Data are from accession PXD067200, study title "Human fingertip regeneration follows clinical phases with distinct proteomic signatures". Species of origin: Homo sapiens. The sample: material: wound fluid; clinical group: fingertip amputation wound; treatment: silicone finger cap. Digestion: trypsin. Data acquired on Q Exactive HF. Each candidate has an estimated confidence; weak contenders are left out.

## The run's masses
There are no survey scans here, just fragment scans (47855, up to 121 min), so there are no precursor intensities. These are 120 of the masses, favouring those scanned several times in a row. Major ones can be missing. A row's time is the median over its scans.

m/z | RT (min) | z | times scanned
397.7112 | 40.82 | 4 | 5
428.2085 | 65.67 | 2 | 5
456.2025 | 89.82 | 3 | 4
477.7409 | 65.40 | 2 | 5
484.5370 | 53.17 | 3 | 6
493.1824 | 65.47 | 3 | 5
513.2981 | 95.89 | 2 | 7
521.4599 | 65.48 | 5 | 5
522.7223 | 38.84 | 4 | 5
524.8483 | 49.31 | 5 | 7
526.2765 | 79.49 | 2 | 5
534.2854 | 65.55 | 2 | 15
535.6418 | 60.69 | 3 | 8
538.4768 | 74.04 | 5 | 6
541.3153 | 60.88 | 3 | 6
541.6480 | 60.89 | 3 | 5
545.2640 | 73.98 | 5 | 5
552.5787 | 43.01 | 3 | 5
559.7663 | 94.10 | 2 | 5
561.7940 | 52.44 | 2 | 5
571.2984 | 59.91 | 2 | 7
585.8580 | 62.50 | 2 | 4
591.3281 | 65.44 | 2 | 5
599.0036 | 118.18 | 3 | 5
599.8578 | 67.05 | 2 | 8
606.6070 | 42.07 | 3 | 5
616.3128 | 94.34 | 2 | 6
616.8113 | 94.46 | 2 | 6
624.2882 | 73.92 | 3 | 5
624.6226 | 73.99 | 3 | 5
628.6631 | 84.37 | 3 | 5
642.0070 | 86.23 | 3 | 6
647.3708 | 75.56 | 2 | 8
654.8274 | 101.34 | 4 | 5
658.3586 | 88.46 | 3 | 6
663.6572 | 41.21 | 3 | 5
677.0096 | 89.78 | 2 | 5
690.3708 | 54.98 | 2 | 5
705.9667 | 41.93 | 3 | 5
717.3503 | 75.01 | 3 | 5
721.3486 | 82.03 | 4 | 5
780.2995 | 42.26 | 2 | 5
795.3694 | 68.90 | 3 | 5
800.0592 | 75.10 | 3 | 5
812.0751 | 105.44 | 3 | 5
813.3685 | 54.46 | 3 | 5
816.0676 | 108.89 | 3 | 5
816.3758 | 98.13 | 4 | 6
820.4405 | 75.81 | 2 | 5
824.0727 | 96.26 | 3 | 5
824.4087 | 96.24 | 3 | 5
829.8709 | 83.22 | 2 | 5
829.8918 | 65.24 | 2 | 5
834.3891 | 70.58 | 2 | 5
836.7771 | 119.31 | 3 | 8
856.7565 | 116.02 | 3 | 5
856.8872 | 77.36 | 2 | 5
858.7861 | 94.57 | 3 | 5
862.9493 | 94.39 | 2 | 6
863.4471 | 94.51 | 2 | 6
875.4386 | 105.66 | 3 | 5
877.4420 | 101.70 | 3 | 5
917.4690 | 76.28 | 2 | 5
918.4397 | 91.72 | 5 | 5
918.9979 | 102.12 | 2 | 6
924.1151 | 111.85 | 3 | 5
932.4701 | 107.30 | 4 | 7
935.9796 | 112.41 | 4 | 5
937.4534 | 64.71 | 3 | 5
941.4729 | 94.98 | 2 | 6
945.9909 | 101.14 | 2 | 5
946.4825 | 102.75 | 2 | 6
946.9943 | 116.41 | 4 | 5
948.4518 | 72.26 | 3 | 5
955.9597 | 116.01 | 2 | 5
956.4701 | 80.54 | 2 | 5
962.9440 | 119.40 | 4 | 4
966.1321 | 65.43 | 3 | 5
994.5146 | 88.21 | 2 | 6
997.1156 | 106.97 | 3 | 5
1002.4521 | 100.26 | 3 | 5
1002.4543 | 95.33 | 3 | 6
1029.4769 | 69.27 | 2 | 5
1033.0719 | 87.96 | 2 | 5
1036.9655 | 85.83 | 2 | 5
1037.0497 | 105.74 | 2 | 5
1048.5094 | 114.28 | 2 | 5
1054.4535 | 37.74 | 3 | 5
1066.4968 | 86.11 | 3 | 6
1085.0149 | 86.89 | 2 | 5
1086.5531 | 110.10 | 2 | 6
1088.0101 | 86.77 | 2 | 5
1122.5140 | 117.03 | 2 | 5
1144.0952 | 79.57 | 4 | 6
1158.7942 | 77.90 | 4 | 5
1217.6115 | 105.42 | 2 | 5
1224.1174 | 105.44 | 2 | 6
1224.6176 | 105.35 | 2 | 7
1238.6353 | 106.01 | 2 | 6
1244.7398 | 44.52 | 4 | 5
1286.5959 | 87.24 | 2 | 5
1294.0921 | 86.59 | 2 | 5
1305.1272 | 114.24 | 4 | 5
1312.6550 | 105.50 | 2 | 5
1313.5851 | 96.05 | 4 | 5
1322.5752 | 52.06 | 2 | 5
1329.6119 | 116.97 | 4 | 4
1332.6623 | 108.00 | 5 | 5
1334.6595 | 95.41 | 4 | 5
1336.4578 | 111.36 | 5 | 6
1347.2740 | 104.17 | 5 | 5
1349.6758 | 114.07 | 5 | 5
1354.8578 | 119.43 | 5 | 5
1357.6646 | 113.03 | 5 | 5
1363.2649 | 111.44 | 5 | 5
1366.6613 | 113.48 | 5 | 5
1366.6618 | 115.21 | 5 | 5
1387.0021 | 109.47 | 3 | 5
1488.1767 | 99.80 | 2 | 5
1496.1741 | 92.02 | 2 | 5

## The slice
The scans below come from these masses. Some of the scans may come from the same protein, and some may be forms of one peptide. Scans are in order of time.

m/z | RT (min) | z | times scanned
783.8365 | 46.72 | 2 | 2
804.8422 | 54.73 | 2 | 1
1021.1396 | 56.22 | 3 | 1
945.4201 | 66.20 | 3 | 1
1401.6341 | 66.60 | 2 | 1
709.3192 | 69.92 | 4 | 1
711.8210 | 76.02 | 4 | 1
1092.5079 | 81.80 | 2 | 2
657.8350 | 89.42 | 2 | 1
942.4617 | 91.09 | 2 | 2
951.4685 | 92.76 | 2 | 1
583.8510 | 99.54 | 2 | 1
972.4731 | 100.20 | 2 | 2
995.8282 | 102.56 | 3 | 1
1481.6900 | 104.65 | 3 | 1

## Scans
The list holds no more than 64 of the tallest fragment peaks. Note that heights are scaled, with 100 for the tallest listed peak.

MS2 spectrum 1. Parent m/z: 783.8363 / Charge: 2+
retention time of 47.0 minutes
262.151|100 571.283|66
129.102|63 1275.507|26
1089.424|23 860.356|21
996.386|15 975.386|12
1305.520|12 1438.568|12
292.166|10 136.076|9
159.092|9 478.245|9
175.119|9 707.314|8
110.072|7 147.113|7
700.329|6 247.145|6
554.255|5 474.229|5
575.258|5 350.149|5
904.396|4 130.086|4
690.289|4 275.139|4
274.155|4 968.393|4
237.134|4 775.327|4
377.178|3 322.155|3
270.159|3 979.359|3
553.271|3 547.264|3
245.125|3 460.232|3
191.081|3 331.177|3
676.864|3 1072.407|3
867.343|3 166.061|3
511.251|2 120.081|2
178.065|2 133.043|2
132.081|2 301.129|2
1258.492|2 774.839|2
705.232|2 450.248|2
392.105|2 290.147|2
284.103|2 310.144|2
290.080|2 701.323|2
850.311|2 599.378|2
Sequence: KYWNDC[Carbamidomethyl]EPPDSR 99%
Source protein: Histidine-rich glycoprotein (HRG, P04196)
Identified fragments: y1 175.119; y2 262.151; y3 377.178; y4 474.229; y5 571.283; y6 700.329; y7 860.356; y8 975.386; y9 1089.424; y10 1275.507; y11 1438.568; b2 292.166; b3 478.245; b5 707.314; b6 867.343; b7 996.386; b10 1305.520; y2-NH3 245.125; y5-H2O 553.271; y5-NH3 554.255; y9-NH3 1072.407; b2-H2O 274.155; b2-NH3 275.139; b3-H2O 460.232; b4-NH3 575.258; b5-NH3 690.289; b6-NH3 850.311; b7-NH3 979.359; a3 450.248; a7 968.393; parent-NH3²⁺ 775.327; C[Carbamidomethyl]E internal 290.080; WN internal 301.129; YW-CO internal 322.155; YW internal 350.149; Imm-C(cam) 133.043; Imm-Y 136.076; Imm-W 159.092

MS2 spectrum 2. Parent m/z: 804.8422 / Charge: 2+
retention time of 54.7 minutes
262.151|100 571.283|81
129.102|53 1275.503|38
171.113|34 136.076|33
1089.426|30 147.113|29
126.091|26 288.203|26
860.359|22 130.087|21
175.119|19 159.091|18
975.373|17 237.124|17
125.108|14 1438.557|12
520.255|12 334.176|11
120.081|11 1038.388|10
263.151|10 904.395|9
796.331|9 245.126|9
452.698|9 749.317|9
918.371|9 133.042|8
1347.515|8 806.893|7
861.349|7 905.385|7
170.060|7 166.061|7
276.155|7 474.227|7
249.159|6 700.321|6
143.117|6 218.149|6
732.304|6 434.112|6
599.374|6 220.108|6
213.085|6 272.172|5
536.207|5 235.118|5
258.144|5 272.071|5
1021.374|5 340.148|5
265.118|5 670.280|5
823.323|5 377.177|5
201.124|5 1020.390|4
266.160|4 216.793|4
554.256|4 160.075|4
Against scan 1, this peptide measures about 42.01 Da heavier. Recurring here: that scan's y4, y5, y6, y7, y8, y9, y10 and y11. Shifted by that mass: scan 1's b2 to 334.176, b3 to 520.255, b5 to 749.317, b7 to 1038.388, b10 to 1347.515.
Sequence: [Acetyl]-KYWNDC[Carbamidomethyl]EPPDSR 90%
Source protein: Histidine-rich glycoprotein (HRG, P04196)
Identified fragments: y1 175.119; y2 262.151; y3 377.177; y4 474.227; y5 571.283; y6 700.321; y7 860.359; y8 975.373; y9 1089.426; y10 1275.503; y11 1438.557; b1 171.113; b2 334.176; b3 520.255; b5 749.317; b7 1038.388; b10 1347.515; y2-NH3 245.126; y5-NH3 554.256; y9-H2O²⁺ 536.207; b5-NH3 732.304; b7-H2O 1020.390; b7-NH3 1021.374; a1 143.117; parent-NH3²⁺ 796.331; PD internal 213.085; Imm-C(cam) 133.042; Imm-Y 136.076; Imm-W 159.091

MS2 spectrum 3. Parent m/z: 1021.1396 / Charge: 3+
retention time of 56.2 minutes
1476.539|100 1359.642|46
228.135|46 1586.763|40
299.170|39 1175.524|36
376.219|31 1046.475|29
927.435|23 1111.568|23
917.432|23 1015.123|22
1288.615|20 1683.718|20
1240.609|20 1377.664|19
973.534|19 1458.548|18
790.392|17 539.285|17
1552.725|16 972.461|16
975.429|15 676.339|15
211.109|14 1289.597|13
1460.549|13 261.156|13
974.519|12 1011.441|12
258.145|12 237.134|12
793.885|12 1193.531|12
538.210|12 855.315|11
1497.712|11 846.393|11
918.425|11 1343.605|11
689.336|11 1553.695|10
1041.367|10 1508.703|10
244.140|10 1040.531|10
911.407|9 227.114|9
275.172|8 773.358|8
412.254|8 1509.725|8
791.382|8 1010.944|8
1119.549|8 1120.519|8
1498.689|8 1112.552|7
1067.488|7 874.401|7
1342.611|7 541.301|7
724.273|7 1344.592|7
Sequence: SRWQQGNVFSC[Carbamidomethyl]SVM[Oxidation]HEALHNHYTQK as its M+1 isotope 85%; else other 15%
Source protein: Immunoglobulin gamma-1 heavy chain (P0DOX5) (or a close relative)
Identified fragments: y2 275.172; y3 376.219; y4 539.285; y5 676.339; y6 790.392; y7 927.435; y8 1040.531; y9 1111.568; y10 1240.609; y11 1377.664; y11²⁺ 689.336; b2 244.140; b14 1683.718; b16²⁺ 975.429; b17²⁺ 1010.944; b18²⁺ 1067.488; y2-NH3 258.145; y6-NH3 773.358; y11-H2O 1359.642; b2-NH3 227.114; parent-NH3³⁺ 1015.123; b17²⁺ 13C 1011.441

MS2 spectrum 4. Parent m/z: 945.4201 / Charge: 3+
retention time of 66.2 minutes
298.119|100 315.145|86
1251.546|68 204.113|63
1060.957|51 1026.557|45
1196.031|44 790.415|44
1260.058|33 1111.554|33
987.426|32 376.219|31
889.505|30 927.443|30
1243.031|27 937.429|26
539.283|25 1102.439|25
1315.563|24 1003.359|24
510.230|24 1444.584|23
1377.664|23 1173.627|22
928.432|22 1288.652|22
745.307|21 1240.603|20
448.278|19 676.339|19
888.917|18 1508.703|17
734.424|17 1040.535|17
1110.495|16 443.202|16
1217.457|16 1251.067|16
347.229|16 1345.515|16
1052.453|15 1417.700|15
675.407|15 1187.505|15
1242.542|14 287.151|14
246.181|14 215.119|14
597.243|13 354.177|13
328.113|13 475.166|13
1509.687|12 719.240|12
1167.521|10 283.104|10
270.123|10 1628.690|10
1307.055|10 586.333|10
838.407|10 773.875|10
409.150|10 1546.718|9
Sequence: WQEGNVFSC[Carbamidomethyl]SVM[Dioxidation]HEALHNHYTQK 55%; else other 45%
Source protein: Immunoglobulin heavy constant gamma 4 (IGHG4, P01861), if the peptide is right
Identified fragments: y3 376.219; y4 539.283; y5 676.339; y7 927.443; y8 1040.535; y9 1111.554; y10 1240.603; y11 1377.664; y16²⁺ 987.426; y17²⁺ 1060.957; y18²⁺ 1110.495; y19²⁺ 1167.521; y20²⁺ 1196.031; b2 315.145; y17-NH3²⁺ 1052.453; y20-NH3²⁺ 1187.505; y21-H2O²⁺ 1251.546; y22-H2O²⁺ 1315.563; b2-NH3 298.119; b5-H2O 597.243; a2 287.151

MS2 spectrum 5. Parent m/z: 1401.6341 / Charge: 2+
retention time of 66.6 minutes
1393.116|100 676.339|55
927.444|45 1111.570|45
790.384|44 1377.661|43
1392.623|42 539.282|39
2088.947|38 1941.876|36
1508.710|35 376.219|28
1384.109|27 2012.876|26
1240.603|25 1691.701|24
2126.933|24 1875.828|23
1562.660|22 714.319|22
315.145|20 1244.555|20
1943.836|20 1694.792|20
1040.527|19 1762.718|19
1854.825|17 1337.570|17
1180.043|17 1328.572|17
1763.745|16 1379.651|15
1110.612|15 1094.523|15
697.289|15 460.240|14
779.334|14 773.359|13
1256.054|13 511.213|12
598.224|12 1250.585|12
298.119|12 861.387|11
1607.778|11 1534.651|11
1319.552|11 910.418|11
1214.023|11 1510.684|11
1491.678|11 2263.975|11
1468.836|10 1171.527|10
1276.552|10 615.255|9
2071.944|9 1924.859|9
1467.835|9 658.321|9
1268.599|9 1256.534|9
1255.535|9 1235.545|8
Sequence: WQEGNVFSC[Carbamidomethyl]SVMHEALHNHYTQK 99%
Source protein: Immunoglobulin heavy constant gamma 4 (IGHG4, P01861)
Identified fragments: y3 376.219; y4 539.282; y5 676.339; y6 790.384; y7 927.444; y8 1040.527; y9 1111.570; y10 1240.603; y11 1377.661; y12 1508.710; y13 1607.778; y14 1694.792; y15 1854.825; y16 1941.876; y17 2088.947; y18²⁺ 1094.523; y20²⁺ 1180.043; y21²⁺ 1244.555; b2 315.145; b5 615.255; b6 714.319; b7 861.387; b13 1562.660; b14 1691.701; b15 1762.718; b16 1875.828; b17 2012.876; b18 2126.933; b19 2263.975; b20²⁺ 1214.023; b22²⁺ 1328.572; y5-H2O 658.321; y6-NH3 773.359; y7-NH3 910.418; y12-NH3 1491.678; y16-NH3 1924.859; y17-NH3 2071.944; y20-NH3²⁺ 1171.527; y21-H2O²⁺ 1235.545; b2-NH3 298.119; b5-NH3 598.224; b6-NH3 697.289; b11-H2O 1276.552; b21-H2O²⁺ 1255.535; b21-NH3²⁺ 1256.054; b22-H2O²⁺ 1319.552; a13 1534.651; parent-H2O²⁺ 1392.623; parent-NH3²⁺ 1393.116

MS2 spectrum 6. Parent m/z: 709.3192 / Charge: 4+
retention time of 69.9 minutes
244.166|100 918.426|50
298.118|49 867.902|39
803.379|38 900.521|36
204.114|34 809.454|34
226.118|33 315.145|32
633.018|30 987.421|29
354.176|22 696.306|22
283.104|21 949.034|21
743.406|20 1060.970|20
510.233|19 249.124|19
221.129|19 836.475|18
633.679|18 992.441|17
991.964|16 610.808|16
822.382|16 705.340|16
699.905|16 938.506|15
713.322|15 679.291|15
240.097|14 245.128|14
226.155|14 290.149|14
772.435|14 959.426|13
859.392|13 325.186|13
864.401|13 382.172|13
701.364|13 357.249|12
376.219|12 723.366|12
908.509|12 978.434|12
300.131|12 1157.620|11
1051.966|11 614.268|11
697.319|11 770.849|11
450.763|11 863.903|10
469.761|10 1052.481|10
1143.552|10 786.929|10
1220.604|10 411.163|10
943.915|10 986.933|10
Sequence: WQEGNVFSC[Carbamidomethyl]SVMHEALH[Oxidation]NH[Oxidation]YTQK 40%; else other 60%
Source protein: Immunoglobulin heavy constant gamma 4 (IGHG4, P01861), if the peptide is right
Identified fragments: y3 376.219; y7 959.426; y9 1143.552; y11²⁺ 705.340; y12²⁺ 770.849; y14²⁺ 863.903; y15²⁺ 943.915; y16²⁺ 987.421; y17²⁺ 1060.970; b2 315.145; y16-H2O²⁺ 978.434; y17-H2O²⁺ 1051.966; b2-NH3 298.118; b6-H2O 696.306; y14²⁺ 13C 864.401

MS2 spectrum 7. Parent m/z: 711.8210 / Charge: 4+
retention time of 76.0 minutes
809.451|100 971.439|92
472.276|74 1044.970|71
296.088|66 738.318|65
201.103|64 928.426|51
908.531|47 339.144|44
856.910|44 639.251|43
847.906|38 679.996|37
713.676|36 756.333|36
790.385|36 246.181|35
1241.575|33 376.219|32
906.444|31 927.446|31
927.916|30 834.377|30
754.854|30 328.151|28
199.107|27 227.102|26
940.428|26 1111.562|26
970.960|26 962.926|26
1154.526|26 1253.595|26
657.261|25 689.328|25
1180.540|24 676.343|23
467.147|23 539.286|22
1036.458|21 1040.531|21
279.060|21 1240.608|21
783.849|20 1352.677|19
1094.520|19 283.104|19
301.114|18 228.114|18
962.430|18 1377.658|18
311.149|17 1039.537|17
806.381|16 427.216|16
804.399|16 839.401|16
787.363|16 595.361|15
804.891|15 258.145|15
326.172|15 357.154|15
Compared with scan 5, the neutral mass is about 42.00 Da heavier. Recurring here: that scan's y5, y6, y7, y8, y9, y10, y11 and y18²⁺. Shifted by that mass: scan 5's b2 to 357.154, b5 to 657.261, b6 to 756.333.
Sequence: [Acetyl]-WQEGNVFSC[Carbamidomethyl]SVMHEALHNHYTQK 85%; else other 15%
Source protein: Immunoglobulin heavy constant gamma 4 (IGHG4, P01861)
Identified fragments: y3 376.219; y4 539.286; y5 676.343; y6 790.385; y7 927.446; y8 1040.531; y9 1111.562; y10 1240.608; y11 1377.658; y11²⁺ 689.328; y12²⁺ 754.854; y13²⁺ 804.399; y14²⁺ 847.906; y15²⁺ 927.916; y16²⁺ 971.439; y17²⁺ 1044.970; y18²⁺ 1094.520; b2 357.154; b5 657.261; b6 756.333; y2-NH3 258.145; y14-NH3²⁺ 839.401; y16-H2O²⁺ 962.430; y16-NH3²⁺ 962.926; y17-NH3²⁺ 1036.458; b2-H2O 339.144; b5-H2O 639.251; b6-H2O 738.318; a1 201.103; EGN-H2O internal 283.104; EGN internal 301.114; y15²⁺ 13C 928.426

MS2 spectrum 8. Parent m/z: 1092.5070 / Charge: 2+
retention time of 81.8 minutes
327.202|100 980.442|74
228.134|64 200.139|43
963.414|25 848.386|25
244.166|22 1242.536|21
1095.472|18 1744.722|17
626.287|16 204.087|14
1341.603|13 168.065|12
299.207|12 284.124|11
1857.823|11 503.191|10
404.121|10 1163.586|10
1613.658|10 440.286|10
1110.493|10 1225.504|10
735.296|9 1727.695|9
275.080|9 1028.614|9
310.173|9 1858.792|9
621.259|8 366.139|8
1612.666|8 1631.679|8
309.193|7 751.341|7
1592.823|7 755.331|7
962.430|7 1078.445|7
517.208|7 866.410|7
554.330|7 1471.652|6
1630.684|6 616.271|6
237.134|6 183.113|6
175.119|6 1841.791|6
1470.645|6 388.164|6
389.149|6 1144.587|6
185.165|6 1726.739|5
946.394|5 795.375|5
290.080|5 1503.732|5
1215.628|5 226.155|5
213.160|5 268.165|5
Sequence: NLVINC[Carbamidomethyl]EVFDPQEHENIN 99%
Source protein: Histidine-rich glycoprotein (HRG, P04196)
Identified fragments: y5 626.287; y6 755.331; y8 980.442; y9 1095.472; y10 1242.536; y11 1341.603; y12 1470.645; y13 1630.684; y14 1744.722; b2 228.134; b3 327.202; b4 440.286; b5 554.330; b14²⁺ 848.386; y8-H2O 962.430; y8-NH3 963.414; y9-NH3 1078.445; y10-NH3 1225.504; y13-H2O 1612.666; y13-NH3 1613.658; y14-NH3 1727.695; b3-H2O 309.193; b3-NH3 310.173; a2 200.139; a3 299.207; LV-CO internal 185.165; LV internal 213.160; NC[Carbamidomethyl] internal 275.080; C[Carbamidomethyl]E internal 290.080; INC[Carbamidomethyl] internal 388.164; C[Carbamidomethyl]EV internal 389.149; NC[Carbamidomethyl]E internal 404.121; NC[Carbamidomethyl]EV internal 503.191; INC[Carbamidomethyl]E internal 517.208; PQEHE internal 621.259; y12 13C 1471.652; y13 13C 1631.679

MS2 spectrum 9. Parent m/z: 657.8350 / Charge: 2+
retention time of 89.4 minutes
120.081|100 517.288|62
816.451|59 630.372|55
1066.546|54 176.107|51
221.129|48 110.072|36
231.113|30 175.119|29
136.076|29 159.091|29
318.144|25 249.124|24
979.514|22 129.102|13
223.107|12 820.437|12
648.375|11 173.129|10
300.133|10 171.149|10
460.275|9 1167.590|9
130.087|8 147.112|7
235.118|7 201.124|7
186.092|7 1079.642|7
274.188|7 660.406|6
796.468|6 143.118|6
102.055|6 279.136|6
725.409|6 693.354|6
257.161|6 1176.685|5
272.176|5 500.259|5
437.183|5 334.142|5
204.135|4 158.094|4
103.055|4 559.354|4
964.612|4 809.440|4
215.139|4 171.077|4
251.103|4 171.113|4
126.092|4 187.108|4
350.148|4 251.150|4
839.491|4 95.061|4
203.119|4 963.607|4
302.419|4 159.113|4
Sequence: FTSYWIGWVR 99%
Source protein: Immunoglobulin heavy variable 5-51 (IGHV5-51, A0A0C4DH38)
Identified fragments: y1 175.119; y2 274.188; y4 517.288; y5 630.372; y6 816.451; y7 979.514; y8 1066.546; y9 1167.590; b2 249.124; y1-NH3 158.094; y2-NH3 257.161; y4-NH3 500.259; b2-H2O 231.113; b3-H2O 318.144; a2 221.129; IG-CO internal 143.118; IG internal 171.113; SY-CO internal 223.107; SY internal 251.103; YW internal 350.148; SYW internal 437.183; Imm-F 120.081; Imm-Y 136.076; Imm-W 159.091

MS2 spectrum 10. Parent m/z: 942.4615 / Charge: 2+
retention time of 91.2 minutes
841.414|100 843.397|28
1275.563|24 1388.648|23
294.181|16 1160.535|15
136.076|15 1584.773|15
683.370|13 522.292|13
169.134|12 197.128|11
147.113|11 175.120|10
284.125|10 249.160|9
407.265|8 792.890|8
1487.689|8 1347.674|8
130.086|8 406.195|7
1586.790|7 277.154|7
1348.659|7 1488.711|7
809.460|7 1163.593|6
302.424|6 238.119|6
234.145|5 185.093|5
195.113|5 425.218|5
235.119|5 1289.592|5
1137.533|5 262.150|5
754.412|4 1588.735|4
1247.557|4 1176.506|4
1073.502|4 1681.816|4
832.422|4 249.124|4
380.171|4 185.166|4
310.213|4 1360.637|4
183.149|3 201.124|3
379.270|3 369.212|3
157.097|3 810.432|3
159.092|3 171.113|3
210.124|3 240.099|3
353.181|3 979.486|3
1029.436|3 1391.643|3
Sequence: TTPPVLDSD[Dehydrated]GSFFLYSR 65%; else TTPPVLDSDGS[Dehydrated]FFLYSR 20%; else other 15%
Positional isomers that this scan does not fully resolve.
Source protein: Immunoglobulin heavy constant gamma 4 (IGHG4, P01861)
Identified fragments, taking the likeliest candidate: y1 175.120; y2 262.150; y3 425.218; y6 832.422; y9 1073.502; y10 1160.535; y11 1275.563; y12 1388.648; y13 1487.689; y14 1584.773; y14²⁺ 792.890; y15 1681.816; y15²⁺ 841.414; b2-H2O 185.093; PV-CO internal 169.134; PP internal 195.113; PV internal 197.128; LY-CO internal 249.160; LY internal 277.154; PPV internal 294.181; PVL internal 310.213; PPVL internal 407.265; PPVLD internal 522.292; Imm-Y 136.076

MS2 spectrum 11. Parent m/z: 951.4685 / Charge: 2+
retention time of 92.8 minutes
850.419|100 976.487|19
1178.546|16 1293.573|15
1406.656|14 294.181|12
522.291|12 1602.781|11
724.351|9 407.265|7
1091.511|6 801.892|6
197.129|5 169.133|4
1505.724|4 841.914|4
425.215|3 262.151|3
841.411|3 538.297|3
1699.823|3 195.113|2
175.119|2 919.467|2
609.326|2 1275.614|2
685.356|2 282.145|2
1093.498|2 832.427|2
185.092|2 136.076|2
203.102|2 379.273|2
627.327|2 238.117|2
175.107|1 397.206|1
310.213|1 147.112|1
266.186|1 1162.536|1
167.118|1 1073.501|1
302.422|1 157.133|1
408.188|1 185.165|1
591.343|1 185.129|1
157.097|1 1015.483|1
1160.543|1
Sequence: TTPPVLDSDGSFFLYSR 99%
Source protein: Immunoglobulin heavy constant gamma 4 (IGHG4, P01861)
Identified fragments: y1 175.119; y2 262.151; y3 425.215; y4 538.297; y6 832.427; y7 919.467; y8 976.487; y9 1091.511; y10 1178.546; y11 1293.573; y12 1406.656; y13 1505.724; y14 1602.781; y14²⁺ 801.892; y15 1699.823; y15²⁺ 850.419; b2 203.102; b4 397.206; y3-NH3 408.188; y9-H2O 1073.501; y10-H2O 1160.543; y15-H2O²⁺ 841.411; y15-NH3²⁺ 841.914; b2-H2O 185.092; b3-H2O 282.145; b6-H2O 591.343; a2 175.107; PP-CO internal 167.118; PV-CO internal 169.133; PP internal 195.113; PV internal 197.129; PPV internal 294.181; PVL internal 310.213; PPVL internal 407.265; PPVLD internal 522.291; PPVLDS internal 609.326; Imm-Y 136.076

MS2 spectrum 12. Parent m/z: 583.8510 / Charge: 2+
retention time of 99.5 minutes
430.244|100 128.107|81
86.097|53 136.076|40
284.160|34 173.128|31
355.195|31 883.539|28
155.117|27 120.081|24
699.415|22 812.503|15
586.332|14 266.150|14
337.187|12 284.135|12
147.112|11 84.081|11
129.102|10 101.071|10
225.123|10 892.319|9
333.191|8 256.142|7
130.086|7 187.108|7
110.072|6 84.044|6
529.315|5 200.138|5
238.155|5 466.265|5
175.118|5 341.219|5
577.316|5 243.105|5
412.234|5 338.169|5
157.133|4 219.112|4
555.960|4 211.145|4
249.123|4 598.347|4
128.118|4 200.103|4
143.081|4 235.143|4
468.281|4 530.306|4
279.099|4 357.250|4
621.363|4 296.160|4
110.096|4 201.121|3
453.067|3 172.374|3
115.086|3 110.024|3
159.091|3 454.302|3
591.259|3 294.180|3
Sequence: [Acetyl]-LQAILGVPWK 85%; else other 15%
Source protein: Angiotensinogen (AGT, P01019)
Identified fragments: y1 147.112; y2 333.191; y3 430.244; y4 529.315; y5 586.332; y6 699.415; y7 812.503; y8 883.539; b2 284.160; b3 355.195; b4 468.281; y1-H2O 129.102; y1-NH3 130.086; y3-H2O 412.234; b2-H2O 266.150; b3-H2O 337.187; b3-NH3 338.169; b6-NH3 621.363; a1 128.107; QA internal 200.103; Imm-Q-NH3 84.044; Imm-K-NH3 84.081; Imm-L/I 86.097; Imm-Q 101.071; Imm-W 159.091

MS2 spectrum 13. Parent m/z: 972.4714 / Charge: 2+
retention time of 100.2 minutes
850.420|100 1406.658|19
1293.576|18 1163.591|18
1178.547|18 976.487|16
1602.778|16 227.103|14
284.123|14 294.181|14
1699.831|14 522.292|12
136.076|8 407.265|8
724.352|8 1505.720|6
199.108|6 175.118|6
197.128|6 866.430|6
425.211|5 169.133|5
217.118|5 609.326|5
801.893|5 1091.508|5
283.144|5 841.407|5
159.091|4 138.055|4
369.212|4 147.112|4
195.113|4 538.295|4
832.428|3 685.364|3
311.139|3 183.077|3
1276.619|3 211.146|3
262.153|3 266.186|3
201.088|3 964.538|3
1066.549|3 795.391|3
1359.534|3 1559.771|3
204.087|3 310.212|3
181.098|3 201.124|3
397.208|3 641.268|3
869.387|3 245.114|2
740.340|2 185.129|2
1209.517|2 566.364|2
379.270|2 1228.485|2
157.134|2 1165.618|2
Compared with scan 11, the neutral mass is about 42.01 Da heavier. Recurring here: that scan's y9, y10, y11, y13, y14, y14²⁺, y15 and y15²⁺. Shifted by that mass: scan 11's b2 to 245.114.
Sequence: [Acetyl]-TTPPVLDSDGSFFLYSR 85%; else other 15%
Source protein: Immunoglobulin heavy constant gamma 4 (IGHG4, P01861)
Identified fragments: y1 175.118; y2 262.153; y3 425.211; y5 685.364; y6 832.428; y8 976.487; y9 1091.508; y10 1178.547; y11 1293.576; y13 1505.720; y14 1602.778; y14²⁺ 801.893; y15 1699.831; y15²⁺ 850.420; b2 245.114; b5 538.295; b13 1406.658; y15-H2O²⁺ 841.407; b2-H2O 227.103; a2 217.118; PV-CO internal 169.133; TP-H2O internal 181.098; PP internal 195.113; PV internal 197.128; TP internal 199.108; PPV internal 294.181; PVL internal 310.212; PPVL internal 407.265; PPVLD internal 522.292; PPVLDS internal 609.326; Imm-Y 136.076

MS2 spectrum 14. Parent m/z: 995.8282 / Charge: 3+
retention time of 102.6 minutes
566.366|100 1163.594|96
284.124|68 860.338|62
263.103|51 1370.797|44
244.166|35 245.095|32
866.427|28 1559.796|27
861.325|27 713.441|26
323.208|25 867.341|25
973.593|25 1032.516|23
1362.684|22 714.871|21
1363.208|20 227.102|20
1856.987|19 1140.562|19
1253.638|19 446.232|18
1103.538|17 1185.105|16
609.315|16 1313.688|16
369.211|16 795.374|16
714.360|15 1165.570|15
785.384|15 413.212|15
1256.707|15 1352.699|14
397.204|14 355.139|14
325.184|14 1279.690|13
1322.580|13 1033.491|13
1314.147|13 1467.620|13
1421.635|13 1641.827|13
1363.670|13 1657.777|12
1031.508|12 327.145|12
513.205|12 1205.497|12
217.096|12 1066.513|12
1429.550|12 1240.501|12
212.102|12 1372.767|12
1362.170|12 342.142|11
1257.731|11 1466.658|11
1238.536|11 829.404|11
Sequence: [Acetyl]-YGPPC[Carbamidomethyl]PSC[Carbamidomethyl]PAPEFLGGPSVFLFPPKPK 30%; else other 70%
Source protein: Immunoglobulin heavy constant gamma 4 (IGHG4, P01861), if the peptide is right
Identified fragments: y2 244.166; y5 566.366; y6 713.441; y8 973.593; y13 1370.797; y22²⁺ 1185.105; y24²⁺ 1313.688; y25²⁺ 1362.170; b2 263.103; b2-H2O 245.095; b3-H2O 342.142; GGP internal 212.102; PPK internal 323.208

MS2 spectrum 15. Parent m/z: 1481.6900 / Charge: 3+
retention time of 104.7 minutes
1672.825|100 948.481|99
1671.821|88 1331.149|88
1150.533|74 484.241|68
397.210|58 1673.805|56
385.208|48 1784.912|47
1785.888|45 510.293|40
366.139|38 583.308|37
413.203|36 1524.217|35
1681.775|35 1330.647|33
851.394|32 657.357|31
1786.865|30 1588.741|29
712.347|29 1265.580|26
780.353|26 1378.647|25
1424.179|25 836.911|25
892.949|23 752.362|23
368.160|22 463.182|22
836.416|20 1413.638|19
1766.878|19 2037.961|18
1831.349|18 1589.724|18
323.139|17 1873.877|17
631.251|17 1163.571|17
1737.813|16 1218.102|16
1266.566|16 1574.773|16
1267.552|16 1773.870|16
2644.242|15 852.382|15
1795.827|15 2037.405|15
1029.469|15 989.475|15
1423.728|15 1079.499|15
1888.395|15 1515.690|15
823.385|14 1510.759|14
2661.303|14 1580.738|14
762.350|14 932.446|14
Sequence: GFYPSDIAVEWESNGQP[Oxidation]ENNYKTTPPVLDSDGSFFLYSR 10%; else GFYPSDIAVEWESNGQPENNYKTTP[Oxidation]PVLDSDGSFFLYSR 10%; else GFYPSDIAVEWESNGQPENNYKTTPP[Oxidation]VLDSDGSFFLYSR 10%; else other 70%
Positional isomers that this scan does not fully resolve.
Source protein: Immunoglobulin heavy constant gamma 4 (IGHG4, P01861), if the peptide is right
Identified fragments, taking the likeliest candidate: y28²⁺ 1589.724; b3 368.160; b7 780.353; b8 851.394; b10 1079.499; b11 1265.580; y28-H2O²⁺ 1580.738; b7-H2O 762.350; b9-H2O 932.446; a7 752.362

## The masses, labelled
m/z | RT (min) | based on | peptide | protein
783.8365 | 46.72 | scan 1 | KYWNDC[Carbamidomethyl]EPPDSR | HRG
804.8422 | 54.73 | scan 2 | [Acetyl]-KYWNDC[Carbamidomethyl]EPPDSR | HRG
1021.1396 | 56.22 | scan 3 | SRWQQGNVFSC[Carbamidomethyl]SVM[Oxidation]HEALHNHYTQK as its M+1 isotope | Immunoglobulin gamma-1 heavy chain (P0DOX5) (or a close relative)
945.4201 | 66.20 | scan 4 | WQEGNVFSC[Carbamidomethyl]SVM[Dioxidation]HEALHNHYTQK (uncertain) | IGHG4, if the peptide is right
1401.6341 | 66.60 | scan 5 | WQEGNVFSC[Carbamidomethyl]SVMHEALHNHYTQK | IGHG4
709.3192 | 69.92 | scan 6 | WQEGNVFSC[Carbamidomethyl]SVMHEALH[Oxidation]NH[Oxidation]YTQK (only a guess) | IGHG4, if the peptide is right
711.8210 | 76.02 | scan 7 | [Acetyl]-WQEGNVFSC[Carbamidomethyl]SVMHEALHNHYTQK | IGHG4
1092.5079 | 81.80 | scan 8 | NLVINC[Carbamidomethyl]EVFDPQEHENIN | HRG
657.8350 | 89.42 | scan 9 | FTSYWIGWVR | IGHV5-51
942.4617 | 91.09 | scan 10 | TTPPVLDSD[Dehydrated]GSFFLYSR (site uncertain) | IGHG4
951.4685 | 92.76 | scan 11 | TTPPVLDSDGSFFLYSR | IGHG4
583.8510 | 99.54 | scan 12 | [Acetyl]-LQAILGVPWK | AGT
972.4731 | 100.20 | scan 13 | [Acetyl]-TTPPVLDSDGSFFLYSR | IGHG4
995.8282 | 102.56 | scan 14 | [Acetyl]-YGPPC[Carbamidomethyl]PSC[Carbamidomethyl]PAPEFLGGPSVFLFPPKPK (only a guess) | IGHG4, if the peptide is right
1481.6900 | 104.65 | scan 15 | GFYPSDIAVEWESNGQP[Oxidation]ENNYKTTPPVLDSDGSFFLYSR (only a guess) | IGHG4, if the peptide is right

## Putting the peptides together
- Scans 1, 2 and 8: 2 peptides of Histidine-rich glycoprotein (HRG, P04196). These scans cover residues 84-95 and 236-253 of its 525 residues.
- Scans 5, 7, 10, 11 and 13: 2 peptides of Immunoglobulin heavy constant gamma 4 (IGHG4, P01861). These scans cover residues 273-289 and 297-319 of its 396 residues. Scans 4, 6, 14 and 15 may belong here too.